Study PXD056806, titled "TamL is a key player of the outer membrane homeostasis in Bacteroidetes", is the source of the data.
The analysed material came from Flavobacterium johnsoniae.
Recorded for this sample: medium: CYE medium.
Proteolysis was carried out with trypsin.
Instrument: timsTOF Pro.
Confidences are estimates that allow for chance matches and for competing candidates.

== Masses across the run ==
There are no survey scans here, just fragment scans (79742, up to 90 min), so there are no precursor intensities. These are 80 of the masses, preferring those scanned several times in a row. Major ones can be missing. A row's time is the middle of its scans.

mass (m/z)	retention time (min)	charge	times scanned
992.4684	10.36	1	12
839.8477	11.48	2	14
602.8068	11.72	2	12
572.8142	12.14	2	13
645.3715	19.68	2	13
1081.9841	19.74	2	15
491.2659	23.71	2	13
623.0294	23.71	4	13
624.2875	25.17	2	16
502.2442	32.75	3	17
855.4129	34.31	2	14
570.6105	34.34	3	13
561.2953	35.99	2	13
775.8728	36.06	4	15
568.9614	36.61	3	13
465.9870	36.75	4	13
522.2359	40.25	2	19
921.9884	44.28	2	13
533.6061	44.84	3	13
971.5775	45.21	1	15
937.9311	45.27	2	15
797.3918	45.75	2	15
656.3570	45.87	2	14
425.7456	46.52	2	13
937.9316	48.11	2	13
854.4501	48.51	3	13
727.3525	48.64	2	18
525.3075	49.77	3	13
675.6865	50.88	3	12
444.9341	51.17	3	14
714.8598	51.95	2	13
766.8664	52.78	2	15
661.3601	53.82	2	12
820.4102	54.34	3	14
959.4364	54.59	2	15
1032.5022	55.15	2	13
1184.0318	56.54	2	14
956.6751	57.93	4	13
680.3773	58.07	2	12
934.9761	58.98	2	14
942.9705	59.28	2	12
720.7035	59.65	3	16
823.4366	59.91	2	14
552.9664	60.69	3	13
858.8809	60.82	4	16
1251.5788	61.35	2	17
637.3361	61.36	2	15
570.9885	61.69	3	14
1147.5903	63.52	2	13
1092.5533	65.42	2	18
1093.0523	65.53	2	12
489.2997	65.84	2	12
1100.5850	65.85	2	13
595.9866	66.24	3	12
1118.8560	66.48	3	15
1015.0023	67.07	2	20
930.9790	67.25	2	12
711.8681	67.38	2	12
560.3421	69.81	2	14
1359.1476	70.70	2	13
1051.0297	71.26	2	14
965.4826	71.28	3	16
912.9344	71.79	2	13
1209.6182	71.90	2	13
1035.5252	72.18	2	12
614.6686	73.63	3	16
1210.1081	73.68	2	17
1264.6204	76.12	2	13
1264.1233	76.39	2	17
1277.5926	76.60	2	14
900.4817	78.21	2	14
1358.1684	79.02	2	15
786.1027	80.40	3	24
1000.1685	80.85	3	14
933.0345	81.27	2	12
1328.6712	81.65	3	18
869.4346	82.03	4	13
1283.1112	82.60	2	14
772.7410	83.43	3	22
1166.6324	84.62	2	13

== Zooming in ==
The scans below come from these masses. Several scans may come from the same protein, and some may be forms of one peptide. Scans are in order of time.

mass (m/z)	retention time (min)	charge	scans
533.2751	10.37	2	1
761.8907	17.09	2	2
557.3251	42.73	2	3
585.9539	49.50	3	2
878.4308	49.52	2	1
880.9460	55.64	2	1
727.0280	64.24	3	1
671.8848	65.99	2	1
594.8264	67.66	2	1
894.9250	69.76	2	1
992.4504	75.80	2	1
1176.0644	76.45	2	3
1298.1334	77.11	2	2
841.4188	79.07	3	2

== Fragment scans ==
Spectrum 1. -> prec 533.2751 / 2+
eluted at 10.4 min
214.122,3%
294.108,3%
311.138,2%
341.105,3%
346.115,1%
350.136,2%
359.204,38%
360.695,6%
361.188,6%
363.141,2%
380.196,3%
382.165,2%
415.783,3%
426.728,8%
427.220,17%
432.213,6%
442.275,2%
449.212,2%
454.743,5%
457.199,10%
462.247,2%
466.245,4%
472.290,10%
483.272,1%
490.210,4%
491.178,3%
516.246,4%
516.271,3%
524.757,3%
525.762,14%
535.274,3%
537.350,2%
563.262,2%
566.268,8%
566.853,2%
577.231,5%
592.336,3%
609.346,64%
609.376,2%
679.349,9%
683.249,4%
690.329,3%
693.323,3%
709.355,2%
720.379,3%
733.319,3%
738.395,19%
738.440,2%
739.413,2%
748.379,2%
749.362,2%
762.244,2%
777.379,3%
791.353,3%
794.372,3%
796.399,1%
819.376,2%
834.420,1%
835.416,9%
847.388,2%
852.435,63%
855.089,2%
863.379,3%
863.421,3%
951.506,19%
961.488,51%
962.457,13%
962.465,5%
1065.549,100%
Peak annotations:
m/z 359.204: y3
m/z 472.290: y4
m/z 609.346: y5
m/z 738.395: y6
m/z 852.435: y7
m/z 426.728: y7++
m/z 951.506: y8
m/z 214.122: b2
m/z 457.199: b4
m/z 794.372: b7
m/z 720.379: y6-H2O
m/z 360.695: y6-H2O++
m/z 361.188: y6-NH3++
m/z 834.420: y7-H2O
m/z 835.416: y7-NH3
m/z 311.138: b3-NH3
m/z 577.231: b5-NH3
m/z 690.329: b6-NH3
m/z 524.757: prec-NH3++
m/z 1065.549: prec
m/z 380.196: int EHI
Peptide matches: {"NVNEHISPR": "high, 99%"}
From: DUF6298 domain-containing protein (Fjoh_4090, A5FCG5)

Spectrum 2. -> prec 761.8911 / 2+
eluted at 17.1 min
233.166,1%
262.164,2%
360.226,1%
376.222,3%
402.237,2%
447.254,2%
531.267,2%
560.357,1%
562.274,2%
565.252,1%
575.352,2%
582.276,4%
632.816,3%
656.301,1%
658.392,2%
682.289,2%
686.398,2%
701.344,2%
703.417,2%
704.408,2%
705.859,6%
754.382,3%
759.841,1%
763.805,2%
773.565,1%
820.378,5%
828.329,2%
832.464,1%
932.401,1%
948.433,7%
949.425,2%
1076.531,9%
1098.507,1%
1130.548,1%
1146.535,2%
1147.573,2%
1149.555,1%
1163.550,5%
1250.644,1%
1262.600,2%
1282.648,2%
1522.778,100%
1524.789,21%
Peak annotations:
m/z 376.222: y3
m/z 562.274: y5
m/z 820.378: y7
m/z 948.433: y8
m/z 1163.550: y10
m/z 582.276: y10++
m/z 1262.600: y11
m/z 360.226: b3
m/z 447.254: b4
m/z 575.352: b5
m/z 703.417: b6
m/z 832.464: b7
m/z 1076.531: b9
m/z 1147.573: b10
m/z 1146.535: y10-NH3
m/z 686.398: b6-NH3
m/z 1130.548: b10-NH3
m/z 233.166: a2
m/z 1522.778: prec
Peptide matches: {"IFVSKQEEDATQK": "high, 99%"}
From: DUF6298 domain-containing protein (Fjoh_4090, A5FCG5)

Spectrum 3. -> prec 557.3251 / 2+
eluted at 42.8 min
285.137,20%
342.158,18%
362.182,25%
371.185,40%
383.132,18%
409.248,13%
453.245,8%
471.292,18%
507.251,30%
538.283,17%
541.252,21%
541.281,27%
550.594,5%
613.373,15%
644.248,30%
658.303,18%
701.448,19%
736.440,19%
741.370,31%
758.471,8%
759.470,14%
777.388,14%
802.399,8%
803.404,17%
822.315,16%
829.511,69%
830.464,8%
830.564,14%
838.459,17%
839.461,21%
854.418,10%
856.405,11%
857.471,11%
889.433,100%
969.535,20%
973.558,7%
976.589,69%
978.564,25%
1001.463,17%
Peak annotations:
m/z 701.448: y7
m/z 758.471: y8
m/z 829.511: y9
m/z 976.589: y10
m/z 285.137: b2
m/z 541.252: b6
m/z 741.370: b8
m/z 371.185: b8++
m/z 362.182: b8-H2O++
Peptide matches: {"HFAGGAVTILK": "high, 99%"}
From: DUF6298 domain-containing protein (Fjoh_4090, A5FCG5)

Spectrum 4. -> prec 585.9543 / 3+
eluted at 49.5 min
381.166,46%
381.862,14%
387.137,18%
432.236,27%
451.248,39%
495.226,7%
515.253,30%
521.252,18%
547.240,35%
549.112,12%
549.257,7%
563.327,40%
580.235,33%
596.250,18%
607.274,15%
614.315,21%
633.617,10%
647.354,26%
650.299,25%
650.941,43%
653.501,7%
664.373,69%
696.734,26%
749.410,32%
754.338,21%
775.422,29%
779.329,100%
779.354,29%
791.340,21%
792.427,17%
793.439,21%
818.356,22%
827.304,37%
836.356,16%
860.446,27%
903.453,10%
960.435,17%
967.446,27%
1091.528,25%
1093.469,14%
Peak annotations:
m/z 563.327: y4
m/z 664.373: y5
m/z 792.427: y6
m/z 650.299: b5
m/z 779.329: b6
m/z 836.356: b7
m/z 432.236: y3-H2O
m/z 647.354: y5-NH3
m/z 775.422: y6-NH3
m/z 903.453: y7-NH3
m/z 381.166: b6-H2O++
m/z 818.356: b7-H2O
Peptide matches: {"HTFYTEGQQTLFQR": "fairly high, 90%"}
From: DUF6298 domain-containing protein (Fjoh_4090, A5FCG5)

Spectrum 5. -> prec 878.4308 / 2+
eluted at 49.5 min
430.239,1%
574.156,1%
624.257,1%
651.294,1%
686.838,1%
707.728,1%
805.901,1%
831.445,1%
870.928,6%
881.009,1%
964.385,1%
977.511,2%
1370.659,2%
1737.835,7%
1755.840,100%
Peak annotations:
m/z 977.511: y8
m/z 1370.659: y11
m/z 1755.840: prec
Peptide matches: {"HTFYTEGQQTLFQR": "low, 60%", "none of these": "low, 40%"}
From: DUF6298 domain-containing protein (Fjoh_4090, A5FCG5), if the peptide is right

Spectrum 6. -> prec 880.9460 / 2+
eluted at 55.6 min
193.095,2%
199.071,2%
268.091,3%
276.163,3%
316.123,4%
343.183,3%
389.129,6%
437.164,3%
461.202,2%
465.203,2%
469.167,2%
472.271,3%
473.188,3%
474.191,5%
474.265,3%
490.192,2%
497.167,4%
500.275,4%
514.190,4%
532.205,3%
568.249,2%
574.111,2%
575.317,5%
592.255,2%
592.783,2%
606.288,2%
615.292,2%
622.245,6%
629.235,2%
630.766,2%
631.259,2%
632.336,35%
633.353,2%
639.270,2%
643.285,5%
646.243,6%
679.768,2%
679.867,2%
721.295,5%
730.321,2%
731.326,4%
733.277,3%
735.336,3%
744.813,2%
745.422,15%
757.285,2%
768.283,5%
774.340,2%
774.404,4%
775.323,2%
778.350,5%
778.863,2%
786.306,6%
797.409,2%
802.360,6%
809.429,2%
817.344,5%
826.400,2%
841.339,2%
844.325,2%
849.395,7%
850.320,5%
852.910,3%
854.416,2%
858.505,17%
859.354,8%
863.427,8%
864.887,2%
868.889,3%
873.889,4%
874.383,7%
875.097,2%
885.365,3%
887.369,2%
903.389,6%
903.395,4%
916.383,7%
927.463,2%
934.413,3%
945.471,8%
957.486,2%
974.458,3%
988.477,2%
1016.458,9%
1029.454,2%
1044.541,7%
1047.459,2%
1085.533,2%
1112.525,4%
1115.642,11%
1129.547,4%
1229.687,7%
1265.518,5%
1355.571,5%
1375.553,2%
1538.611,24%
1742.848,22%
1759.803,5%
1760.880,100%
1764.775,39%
Peak annotations:
m/z 474.265: y4
m/z 575.317: y5
m/z 632.336: y6
m/z 745.422: y7
m/z 858.505: y8
m/z 1115.642: y11
m/z 1229.687: y12
m/z 679.867: y13++
m/z 316.123: b4
m/z 532.205: b6
m/z 646.243: b7
m/z 903.389: b10
m/z 1016.458: b11
m/z 1129.547: b12
m/z 514.190: b6-H2O
m/z 786.306: b9-H2O
m/z 885.365: b10-H2O
m/z 1112.525: b12-NH3
m/z 1760.880: prec
Peptide matches: {"GSGNSENGTVLLGTGLER": "high, 99%"}
From: DUF6298 domain-containing protein (Fjoh_4090, A5FCG5)

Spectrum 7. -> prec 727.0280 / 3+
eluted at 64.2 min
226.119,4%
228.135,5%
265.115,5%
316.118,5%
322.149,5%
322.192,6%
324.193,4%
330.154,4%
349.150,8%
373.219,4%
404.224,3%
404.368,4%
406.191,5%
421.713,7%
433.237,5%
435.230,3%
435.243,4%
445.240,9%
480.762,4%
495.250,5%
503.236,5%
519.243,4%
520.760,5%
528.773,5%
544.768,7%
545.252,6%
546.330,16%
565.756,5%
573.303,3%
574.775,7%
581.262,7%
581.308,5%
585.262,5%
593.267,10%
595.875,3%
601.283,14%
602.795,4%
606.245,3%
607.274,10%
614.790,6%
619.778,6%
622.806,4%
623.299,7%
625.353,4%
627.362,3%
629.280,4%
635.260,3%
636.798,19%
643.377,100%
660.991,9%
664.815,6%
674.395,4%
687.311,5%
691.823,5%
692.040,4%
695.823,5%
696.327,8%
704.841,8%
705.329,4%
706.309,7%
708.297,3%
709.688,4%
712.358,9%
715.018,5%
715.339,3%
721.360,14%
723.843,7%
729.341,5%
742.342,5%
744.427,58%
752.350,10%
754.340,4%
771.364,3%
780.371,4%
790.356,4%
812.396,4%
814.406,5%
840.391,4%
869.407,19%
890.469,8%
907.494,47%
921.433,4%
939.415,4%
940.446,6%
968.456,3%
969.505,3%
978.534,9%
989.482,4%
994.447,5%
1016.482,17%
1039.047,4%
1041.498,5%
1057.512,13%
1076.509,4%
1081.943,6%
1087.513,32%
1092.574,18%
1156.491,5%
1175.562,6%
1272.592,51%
Peak annotations:
m/z 433.237: y4
m/z 546.330: y5
m/z 643.377: y6
m/z 322.192: y6++
m/z 744.427: y7
m/z 907.494: y8
m/z 978.534: y9
m/z 1092.574: y10
m/z 869.407: b7
m/z 1016.482: b8
m/z 1087.513: b9
m/z 601.283: b10++
m/z 1272.592: b11
m/z 636.798: b11++
m/z 890.469: y8-NH3
m/z 445.240: y8-H2O++
m/z 480.762: y9-H2O++
m/z 573.303: y11-H2O++
m/z 373.219: b3-H2O
m/z 721.360: prec-NH3+++
m/z 349.150: int NAY
Peptide matches: {"VYKDSFEFANAYTPLGTQK": "high, 99%"}
From: DUF6298 domain-containing protein (Fjoh_4090, A5FCG5)

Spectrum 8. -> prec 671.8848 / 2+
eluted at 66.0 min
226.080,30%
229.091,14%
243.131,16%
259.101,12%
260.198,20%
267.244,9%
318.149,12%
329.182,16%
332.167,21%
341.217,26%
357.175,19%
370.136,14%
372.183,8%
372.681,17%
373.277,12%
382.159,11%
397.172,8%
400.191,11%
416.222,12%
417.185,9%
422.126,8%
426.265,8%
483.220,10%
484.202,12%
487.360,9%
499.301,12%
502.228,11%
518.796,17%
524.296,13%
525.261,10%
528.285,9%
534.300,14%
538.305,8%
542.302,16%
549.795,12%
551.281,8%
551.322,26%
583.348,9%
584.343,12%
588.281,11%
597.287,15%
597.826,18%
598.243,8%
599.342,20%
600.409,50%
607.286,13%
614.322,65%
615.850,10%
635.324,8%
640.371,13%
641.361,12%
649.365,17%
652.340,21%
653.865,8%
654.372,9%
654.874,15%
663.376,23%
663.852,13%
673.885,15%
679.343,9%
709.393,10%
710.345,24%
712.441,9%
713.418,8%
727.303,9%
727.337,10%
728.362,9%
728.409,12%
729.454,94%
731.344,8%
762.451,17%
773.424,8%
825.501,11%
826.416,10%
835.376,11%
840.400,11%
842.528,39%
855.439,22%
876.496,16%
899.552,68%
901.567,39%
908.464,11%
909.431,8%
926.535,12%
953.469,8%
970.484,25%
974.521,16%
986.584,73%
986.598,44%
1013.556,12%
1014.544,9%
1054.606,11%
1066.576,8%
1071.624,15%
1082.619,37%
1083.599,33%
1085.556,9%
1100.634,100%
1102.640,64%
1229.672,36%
Peak annotations:
m/z 260.198: y2
m/z 373.277: y3
m/z 600.409: y5
m/z 729.454: y6
m/z 842.528: y7
m/z 899.552: y8
m/z 986.584: y9
m/z 1100.634: y10
m/z 1229.672: y11
m/z 243.131: b2
m/z 357.175: b3
m/z 614.322: b6
m/z 970.484: b9
m/z 825.501: y7-NH3
m/z 1082.619: y10-H2O
m/z 1083.599: y10-NH3
m/z 542.302: y10-NH3++
m/z 483.220: b5-H2O
m/z 484.202: b5-NH3
m/z 597.287: b6-NH3
m/z 953.469: b9-NH3
m/z 329.182: a3
m/z 663.376: prec-NH3++
m/z 259.101: int NSG
m/z 341.217: int NIL
Peptide matches: {"IENSGIENILIK": "high, 99%"}
From: DUF6298 domain-containing protein (Fjoh_4090, A5FCG5)

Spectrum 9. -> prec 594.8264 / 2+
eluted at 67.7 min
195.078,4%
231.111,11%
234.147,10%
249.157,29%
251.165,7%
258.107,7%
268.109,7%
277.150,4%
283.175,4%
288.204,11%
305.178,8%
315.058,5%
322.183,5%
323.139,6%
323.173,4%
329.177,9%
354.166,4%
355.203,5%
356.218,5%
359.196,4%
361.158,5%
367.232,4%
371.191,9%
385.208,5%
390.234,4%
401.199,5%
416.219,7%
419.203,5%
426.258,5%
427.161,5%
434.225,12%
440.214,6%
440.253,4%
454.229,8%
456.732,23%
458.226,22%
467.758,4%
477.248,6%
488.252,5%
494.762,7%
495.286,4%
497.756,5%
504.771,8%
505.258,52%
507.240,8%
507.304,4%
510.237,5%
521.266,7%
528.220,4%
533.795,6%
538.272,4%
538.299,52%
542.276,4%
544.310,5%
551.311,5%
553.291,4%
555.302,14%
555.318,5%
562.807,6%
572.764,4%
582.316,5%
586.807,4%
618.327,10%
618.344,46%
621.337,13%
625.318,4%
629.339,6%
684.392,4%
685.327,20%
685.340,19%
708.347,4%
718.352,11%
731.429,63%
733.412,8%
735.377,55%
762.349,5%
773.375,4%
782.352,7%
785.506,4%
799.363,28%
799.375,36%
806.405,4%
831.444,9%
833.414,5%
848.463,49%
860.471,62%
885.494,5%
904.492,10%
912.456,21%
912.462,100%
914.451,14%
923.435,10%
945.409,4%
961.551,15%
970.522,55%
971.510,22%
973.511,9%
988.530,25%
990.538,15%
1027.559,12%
Peak annotations:
m/z 234.147: y2
m/z 305.178: y3
m/z 434.225: y4
m/z 505.258: y5
m/z 618.344: y6
m/z 731.429: y7
m/z 860.471: y8
m/z 988.530: y9
m/z 494.762: y9++
m/z 551.311: y10++
m/z 329.177: b3
m/z 458.226: b4
m/z 684.392: b6
m/z 416.219: y4-H2O
m/z 970.522: y9-H2O
m/z 971.510: y9-NH3
m/z 440.214: b4-H2O
m/z 553.291: b5-H2O
m/z 356.218: int ELI
m/z 371.191: int LQE
m/z 385.208: int IAEA
Peptide matches: {"SLQELIAEASK": "high, 99%"}
From: DUF6298 domain-containing protein (Fjoh_4090, A5FCG5)

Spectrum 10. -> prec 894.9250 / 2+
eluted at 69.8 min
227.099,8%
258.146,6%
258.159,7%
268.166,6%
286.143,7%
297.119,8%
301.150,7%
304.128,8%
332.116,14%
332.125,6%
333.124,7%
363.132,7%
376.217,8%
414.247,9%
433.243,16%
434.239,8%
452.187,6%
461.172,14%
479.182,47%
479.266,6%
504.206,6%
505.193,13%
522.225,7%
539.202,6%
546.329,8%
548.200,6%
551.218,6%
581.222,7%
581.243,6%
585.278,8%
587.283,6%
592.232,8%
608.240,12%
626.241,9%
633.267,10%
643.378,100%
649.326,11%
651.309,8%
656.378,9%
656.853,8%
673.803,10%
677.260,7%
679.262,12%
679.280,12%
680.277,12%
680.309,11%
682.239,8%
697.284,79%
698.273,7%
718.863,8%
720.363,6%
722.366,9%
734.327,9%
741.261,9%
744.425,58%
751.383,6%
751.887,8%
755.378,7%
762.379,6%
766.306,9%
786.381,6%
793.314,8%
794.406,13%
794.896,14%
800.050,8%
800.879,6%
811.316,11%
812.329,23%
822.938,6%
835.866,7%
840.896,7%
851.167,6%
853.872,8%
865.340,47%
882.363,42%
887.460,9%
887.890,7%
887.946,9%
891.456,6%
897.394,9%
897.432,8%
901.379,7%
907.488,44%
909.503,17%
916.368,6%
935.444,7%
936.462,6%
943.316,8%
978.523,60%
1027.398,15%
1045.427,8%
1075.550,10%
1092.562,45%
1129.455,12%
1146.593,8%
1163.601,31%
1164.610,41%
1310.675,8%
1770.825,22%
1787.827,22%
Relative to scan 7, the neutral mass is about 390.23 Da lighter. Shared peaks include that scan's y4, y5, y6, y7, y8, y9 and y10. Shifted by that mass: scan 7's b7 to 479.182 (b4 here), b8 to 626.241 (b5 here), b9 to 697.284 (b6 here), b11 to 882.363 (b8 here).
Peak annotations:
m/z 376.217: y3
m/z 433.243: y4
m/z 546.329: y5
m/z 643.378: y6
m/z 744.425: y7
m/z 907.488: y8
m/z 978.523: y9
m/z 1092.562: y10
m/z 1163.601: y11
m/z 1310.675: y12
m/z 720.363: y13++
m/z 479.182: b4
m/z 626.241: b5
m/z 697.284: b6
m/z 811.316: b7
m/z 882.363: b8
m/z 1045.427: b9
m/z 258.146: y2-NH3
m/z 1075.550: y10-NH3
m/z 1146.593: y11-NH3
m/z 332.125: b3-H2O
m/z 461.172: b4-H2O
m/z 608.240: b5-H2O
m/z 679.280: b6-H2O
m/z 793.314: b7-H2O
m/z 865.340: b8-NH3
m/z 1027.398: b9-H2O
m/z 1129.455: b10-NH3
m/z 268.166: int PLG
m/z 1164.610: y11 iso1
Peptide matches: {"DSFEFANAYTPLGTQK": "high, 99%"}
From: DUF6298 domain-containing protein (Fjoh_4090, A5FCG5)

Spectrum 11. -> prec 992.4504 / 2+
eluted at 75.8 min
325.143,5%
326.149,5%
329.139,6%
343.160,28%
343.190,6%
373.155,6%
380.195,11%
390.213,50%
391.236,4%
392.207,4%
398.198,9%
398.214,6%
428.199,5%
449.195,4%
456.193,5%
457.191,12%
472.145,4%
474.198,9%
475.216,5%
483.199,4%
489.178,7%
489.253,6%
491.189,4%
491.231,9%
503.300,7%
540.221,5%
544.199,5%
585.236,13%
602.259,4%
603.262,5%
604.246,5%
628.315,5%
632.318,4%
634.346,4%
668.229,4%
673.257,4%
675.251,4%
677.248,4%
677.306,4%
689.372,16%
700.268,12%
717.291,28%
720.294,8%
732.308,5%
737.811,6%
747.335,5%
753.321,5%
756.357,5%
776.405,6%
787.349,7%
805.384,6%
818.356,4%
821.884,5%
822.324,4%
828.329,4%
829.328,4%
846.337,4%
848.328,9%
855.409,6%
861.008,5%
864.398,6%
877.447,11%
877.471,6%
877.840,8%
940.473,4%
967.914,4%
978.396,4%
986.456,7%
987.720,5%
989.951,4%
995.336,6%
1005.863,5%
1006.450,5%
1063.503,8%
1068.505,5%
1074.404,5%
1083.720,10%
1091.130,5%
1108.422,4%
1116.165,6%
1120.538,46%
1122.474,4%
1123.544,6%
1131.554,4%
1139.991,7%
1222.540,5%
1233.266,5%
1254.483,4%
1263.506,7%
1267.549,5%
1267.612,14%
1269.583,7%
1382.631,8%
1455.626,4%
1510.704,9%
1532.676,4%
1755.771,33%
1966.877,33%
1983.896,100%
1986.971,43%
Peak annotations:
m/z 390.213: y3
m/z 503.300: y4
m/z 689.372: y5
m/z 776.405: y6
m/z 877.447: y7
m/z 1063.503: y9
m/z 1120.538: y10
m/z 1267.612: y11
m/z 1382.631: y12
m/z 1510.704: y13
m/z 1755.771: y15
m/z 343.160: b3
m/z 474.198: b4
m/z 602.259: b5
m/z 717.291: b6
m/z 978.396: b9
m/z 747.335: y13-NH3++
m/z 456.193: b4-H2O
m/z 585.236: b5-NH3
m/z 700.268: b6-NH3
m/z 846.337: b7-H2O
m/z 489.178: int NMQD
Peptide matches: {"EVNMQDFGGETSWIGWK": "high, 99%"}
From: DUF6298 domain-containing protein (Fjoh_4090, A5FCG5)

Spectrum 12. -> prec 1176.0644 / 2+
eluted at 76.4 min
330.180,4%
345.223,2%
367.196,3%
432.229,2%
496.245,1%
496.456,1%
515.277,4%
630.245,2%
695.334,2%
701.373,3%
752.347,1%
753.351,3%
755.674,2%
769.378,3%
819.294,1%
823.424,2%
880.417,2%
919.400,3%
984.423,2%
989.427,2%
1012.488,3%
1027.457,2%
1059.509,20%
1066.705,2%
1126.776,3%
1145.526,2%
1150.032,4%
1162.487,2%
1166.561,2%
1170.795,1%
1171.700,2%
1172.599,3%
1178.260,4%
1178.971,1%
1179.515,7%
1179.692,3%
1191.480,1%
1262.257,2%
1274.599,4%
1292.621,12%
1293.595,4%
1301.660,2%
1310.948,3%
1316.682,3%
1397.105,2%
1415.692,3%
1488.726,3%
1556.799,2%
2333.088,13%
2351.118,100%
Peak annotations:
m/z 367.196: y3
m/z 1059.509: y9
m/z 1172.599: y10
m/z 752.347: b7
m/z 880.417: b8
m/z 1179.515: b11
m/z 1292.621: b12
m/z 330.180: b3-H2O
m/z 919.400: b9-H2O
m/z 1162.487: b11-NH3
m/z 1274.599: b12-H2O
m/z 2351.118: prec
Peptide matches: {"LSFTTDSQGNQIPDFSFVGYK": "fairly high, 90%"}
From: DUF6298 domain-containing protein (Fjoh_4090, A5FCG5)

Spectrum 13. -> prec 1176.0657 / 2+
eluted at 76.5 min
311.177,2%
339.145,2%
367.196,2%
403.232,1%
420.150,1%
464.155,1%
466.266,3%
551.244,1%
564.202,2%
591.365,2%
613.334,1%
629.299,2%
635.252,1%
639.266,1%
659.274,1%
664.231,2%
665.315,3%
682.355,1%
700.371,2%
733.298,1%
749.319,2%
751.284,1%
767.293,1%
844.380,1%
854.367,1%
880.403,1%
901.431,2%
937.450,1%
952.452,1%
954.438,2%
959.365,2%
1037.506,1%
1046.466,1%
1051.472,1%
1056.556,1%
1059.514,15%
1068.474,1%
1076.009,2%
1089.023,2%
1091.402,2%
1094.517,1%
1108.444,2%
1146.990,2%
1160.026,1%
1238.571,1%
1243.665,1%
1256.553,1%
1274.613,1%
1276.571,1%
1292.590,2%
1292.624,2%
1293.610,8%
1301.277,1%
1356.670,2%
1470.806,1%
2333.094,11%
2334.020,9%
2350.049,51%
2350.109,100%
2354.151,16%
Same precursor as scan 12 and at about the same time. Recurring here: scan 12's b8, b12, y3 and y9.
Peak annotations:
m/z 367.196: y3
m/z 466.266: y4
m/z 613.334: y5
m/z 700.371: y6
m/z 1059.514: y9
m/z 901.431: y16++
m/z 1076.009: y19++
m/z 665.315: b6
m/z 880.403: b8
m/z 1051.472: b10
m/z 1292.624: b12
m/z 682.355: y6-H2O
m/z 1274.613: b12-H2O
Peptide matches: {"LSFTTDSQGNQIPDFSFVGYK": "fairly high, 90%"}
From: DUF6298 domain-containing protein (Fjoh_4090, A5FCG5)

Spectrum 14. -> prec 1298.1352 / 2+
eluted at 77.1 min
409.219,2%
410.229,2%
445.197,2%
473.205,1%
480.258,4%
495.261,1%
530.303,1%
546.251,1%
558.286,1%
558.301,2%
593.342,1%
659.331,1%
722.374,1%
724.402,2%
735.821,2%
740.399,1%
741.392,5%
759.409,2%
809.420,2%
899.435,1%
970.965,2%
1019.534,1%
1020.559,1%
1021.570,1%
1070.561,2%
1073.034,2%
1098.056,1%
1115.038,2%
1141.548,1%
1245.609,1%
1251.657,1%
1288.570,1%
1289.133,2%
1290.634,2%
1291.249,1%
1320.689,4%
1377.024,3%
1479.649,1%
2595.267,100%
Peak annotations:
m/z 409.219: y3
m/z 480.258: y4
m/z 593.342: y5
m/z 722.374: y6
m/z 809.420: y7
m/z 1019.534: y9
m/z 1320.689: y12
m/z 445.197: b4
m/z 558.286: b5
m/z 659.331: b6
m/z 740.399: b7-H2O
m/z 741.392: b7-NH3
m/z 1289.133: prec-H2O++
m/z 2595.267: prec
Peptide matches: {"TSQQITVEDC[+57.0215]IATEPISEIASFR": "fairly high, 90%"}
From: DUF6298 domain-containing protein (Fjoh_4090, A5FCG5)

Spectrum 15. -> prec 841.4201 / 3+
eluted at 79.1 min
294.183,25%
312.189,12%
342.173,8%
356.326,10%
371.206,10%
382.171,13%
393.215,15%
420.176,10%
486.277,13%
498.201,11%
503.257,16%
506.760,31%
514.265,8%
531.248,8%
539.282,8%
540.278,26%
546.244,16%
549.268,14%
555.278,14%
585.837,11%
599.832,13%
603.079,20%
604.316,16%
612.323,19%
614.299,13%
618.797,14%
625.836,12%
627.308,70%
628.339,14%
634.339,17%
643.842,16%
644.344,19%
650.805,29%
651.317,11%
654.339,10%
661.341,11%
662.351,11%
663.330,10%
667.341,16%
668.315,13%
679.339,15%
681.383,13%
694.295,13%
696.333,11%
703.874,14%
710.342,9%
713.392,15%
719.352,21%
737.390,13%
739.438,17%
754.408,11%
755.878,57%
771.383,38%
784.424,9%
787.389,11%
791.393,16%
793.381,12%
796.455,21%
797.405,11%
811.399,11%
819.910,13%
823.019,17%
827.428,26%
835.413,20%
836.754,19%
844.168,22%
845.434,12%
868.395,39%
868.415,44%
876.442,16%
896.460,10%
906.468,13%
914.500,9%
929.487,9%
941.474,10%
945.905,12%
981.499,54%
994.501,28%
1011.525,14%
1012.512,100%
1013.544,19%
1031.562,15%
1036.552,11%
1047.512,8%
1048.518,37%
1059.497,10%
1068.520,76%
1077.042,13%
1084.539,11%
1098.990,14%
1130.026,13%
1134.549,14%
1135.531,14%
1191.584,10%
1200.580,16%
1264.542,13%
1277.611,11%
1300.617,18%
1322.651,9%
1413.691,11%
Peak annotations:
m/z 539.282: y5
m/z 868.395: y8
m/z 981.499: y9
m/z 1068.520: y10
m/z 1300.617: y12
m/z 650.805: y12++
m/z 1413.691: y13
m/z 755.878: y14++
m/z 791.393: y15++
m/z 627.308: b6
m/z 827.428: b8
m/z 941.474: b9
m/z 1012.512: b10
m/z 382.171: b4-NH3
m/z 710.342: b7-H2O
m/z 994.501: b10-H2O
m/z 835.413: prec-H2O+++
m/z 294.183: int PIT-H2O
m/z 312.189: int PIT
Peptide matches: {"INGNEVTVNAPITMSLDDVFGTSK": "fairly high, 90%"}
From: DUF6298 domain-containing protein (Fjoh_4090, A5FCG5)

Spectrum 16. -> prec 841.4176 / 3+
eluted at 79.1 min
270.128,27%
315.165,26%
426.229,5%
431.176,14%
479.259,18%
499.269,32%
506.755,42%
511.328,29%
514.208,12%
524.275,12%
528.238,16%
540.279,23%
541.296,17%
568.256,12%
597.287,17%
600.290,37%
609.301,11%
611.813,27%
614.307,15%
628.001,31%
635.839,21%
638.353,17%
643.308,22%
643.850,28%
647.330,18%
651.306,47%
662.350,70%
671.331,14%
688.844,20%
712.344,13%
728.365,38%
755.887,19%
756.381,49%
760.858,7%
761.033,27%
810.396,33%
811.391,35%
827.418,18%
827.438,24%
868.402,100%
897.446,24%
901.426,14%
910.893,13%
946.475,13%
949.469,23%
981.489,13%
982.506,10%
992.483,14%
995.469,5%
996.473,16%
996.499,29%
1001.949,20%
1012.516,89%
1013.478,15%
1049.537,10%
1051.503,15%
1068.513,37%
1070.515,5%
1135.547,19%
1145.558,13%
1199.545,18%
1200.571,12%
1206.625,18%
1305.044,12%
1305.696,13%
The same precursor as scan 15 and at about the same time. Recurring here: that scan's b8, b10, y8, y9, y10 and y14++.
Peak annotations:
m/z 638.353: y6
m/z 868.402: y8
m/z 981.489: y9
m/z 1068.513: y10
m/z 1199.545: y11
m/z 600.290: y11++
m/z 755.887: y14++
m/z 528.238: b5
m/z 728.365: b7
m/z 827.418: b8
m/z 1012.516: b10
m/z 1051.503: y10-NH3
m/z 609.301: b6-H2O
m/z 810.396: b8-NH3
m/z 995.469: b10-NH3
m/z 1305.696: b13-H2O
m/z 315.165: int TVN
m/z 431.176: int SLDD
Peptide matches: {"INGNEVTVNAPITMSLDDVFGTSK": "fairly high, 90%"}
From: DUF6298 domain-containing protein (Fjoh_4090, A5FCG5)

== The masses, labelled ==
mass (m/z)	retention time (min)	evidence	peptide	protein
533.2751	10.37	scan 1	NVNEHISPR	DUF6298 domain-containing protein (A5FCG5)
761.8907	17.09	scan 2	IFVSKQEEDATQK	DUF6298 domain-containing protein (A5FCG5)
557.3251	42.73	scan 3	HFAGGAVTILK	DUF6298 domain-containing protein (A5FCG5)
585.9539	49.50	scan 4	HTFYTEGQQTLFQR	DUF6298 domain-containing protein (A5FCG5)
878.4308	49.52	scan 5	HTFYTEGQQTLFQR (uncertain)	DUF6298 domain-containing protein (A5FCG5), if the peptide is right
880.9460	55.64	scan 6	GSGNSENGTVLLGTGLER	DUF6298 domain-containing protein (A5FCG5)
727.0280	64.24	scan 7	VYKDSFEFANAYTPLGTQK	DUF6298 domain-containing protein (A5FCG5)
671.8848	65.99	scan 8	IENSGIENILIK	DUF6298 domain-containing protein (A5FCG5)
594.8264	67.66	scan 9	SLQELIAEASK	DUF6298 domain-containing protein (A5FCG5)
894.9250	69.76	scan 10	DSFEFANAYTPLGTQK	DUF6298 domain-containing protein (A5FCG5)
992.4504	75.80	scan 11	EVNMQDFGGETSWIGWK	DUF6298 domain-containing protein (A5FCG5)
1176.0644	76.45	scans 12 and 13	LSFTTDSQGNQIPDFSFVGYK	DUF6298 domain-containing protein (A5FCG5)
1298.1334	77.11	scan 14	TSQQITVEDC[+57.0215]IATEPISEIASFR	DUF6298 domain-containing protein (A5FCG5)
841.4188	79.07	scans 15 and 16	INGNEVTVNAPITMSLDDVFGTSK	DUF6298 domain-containing protein (A5FCG5)

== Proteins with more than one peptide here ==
- Scans 1, 2, 3, 4, 6, 7, 8, 9, 10, 11, 12, 13, 14, 15 and 16: 13 peptides of DUF6298 domain-containing protein (Fjoh_4090, A5FCG5). These scans cover residues 58-78, 91-103, 149-166, 179-197, 225-241, 256-279, 289-300, 335-368, 370-383, 496-504 and 553-563 of its 1061 residues. Scan 5 may belong here too.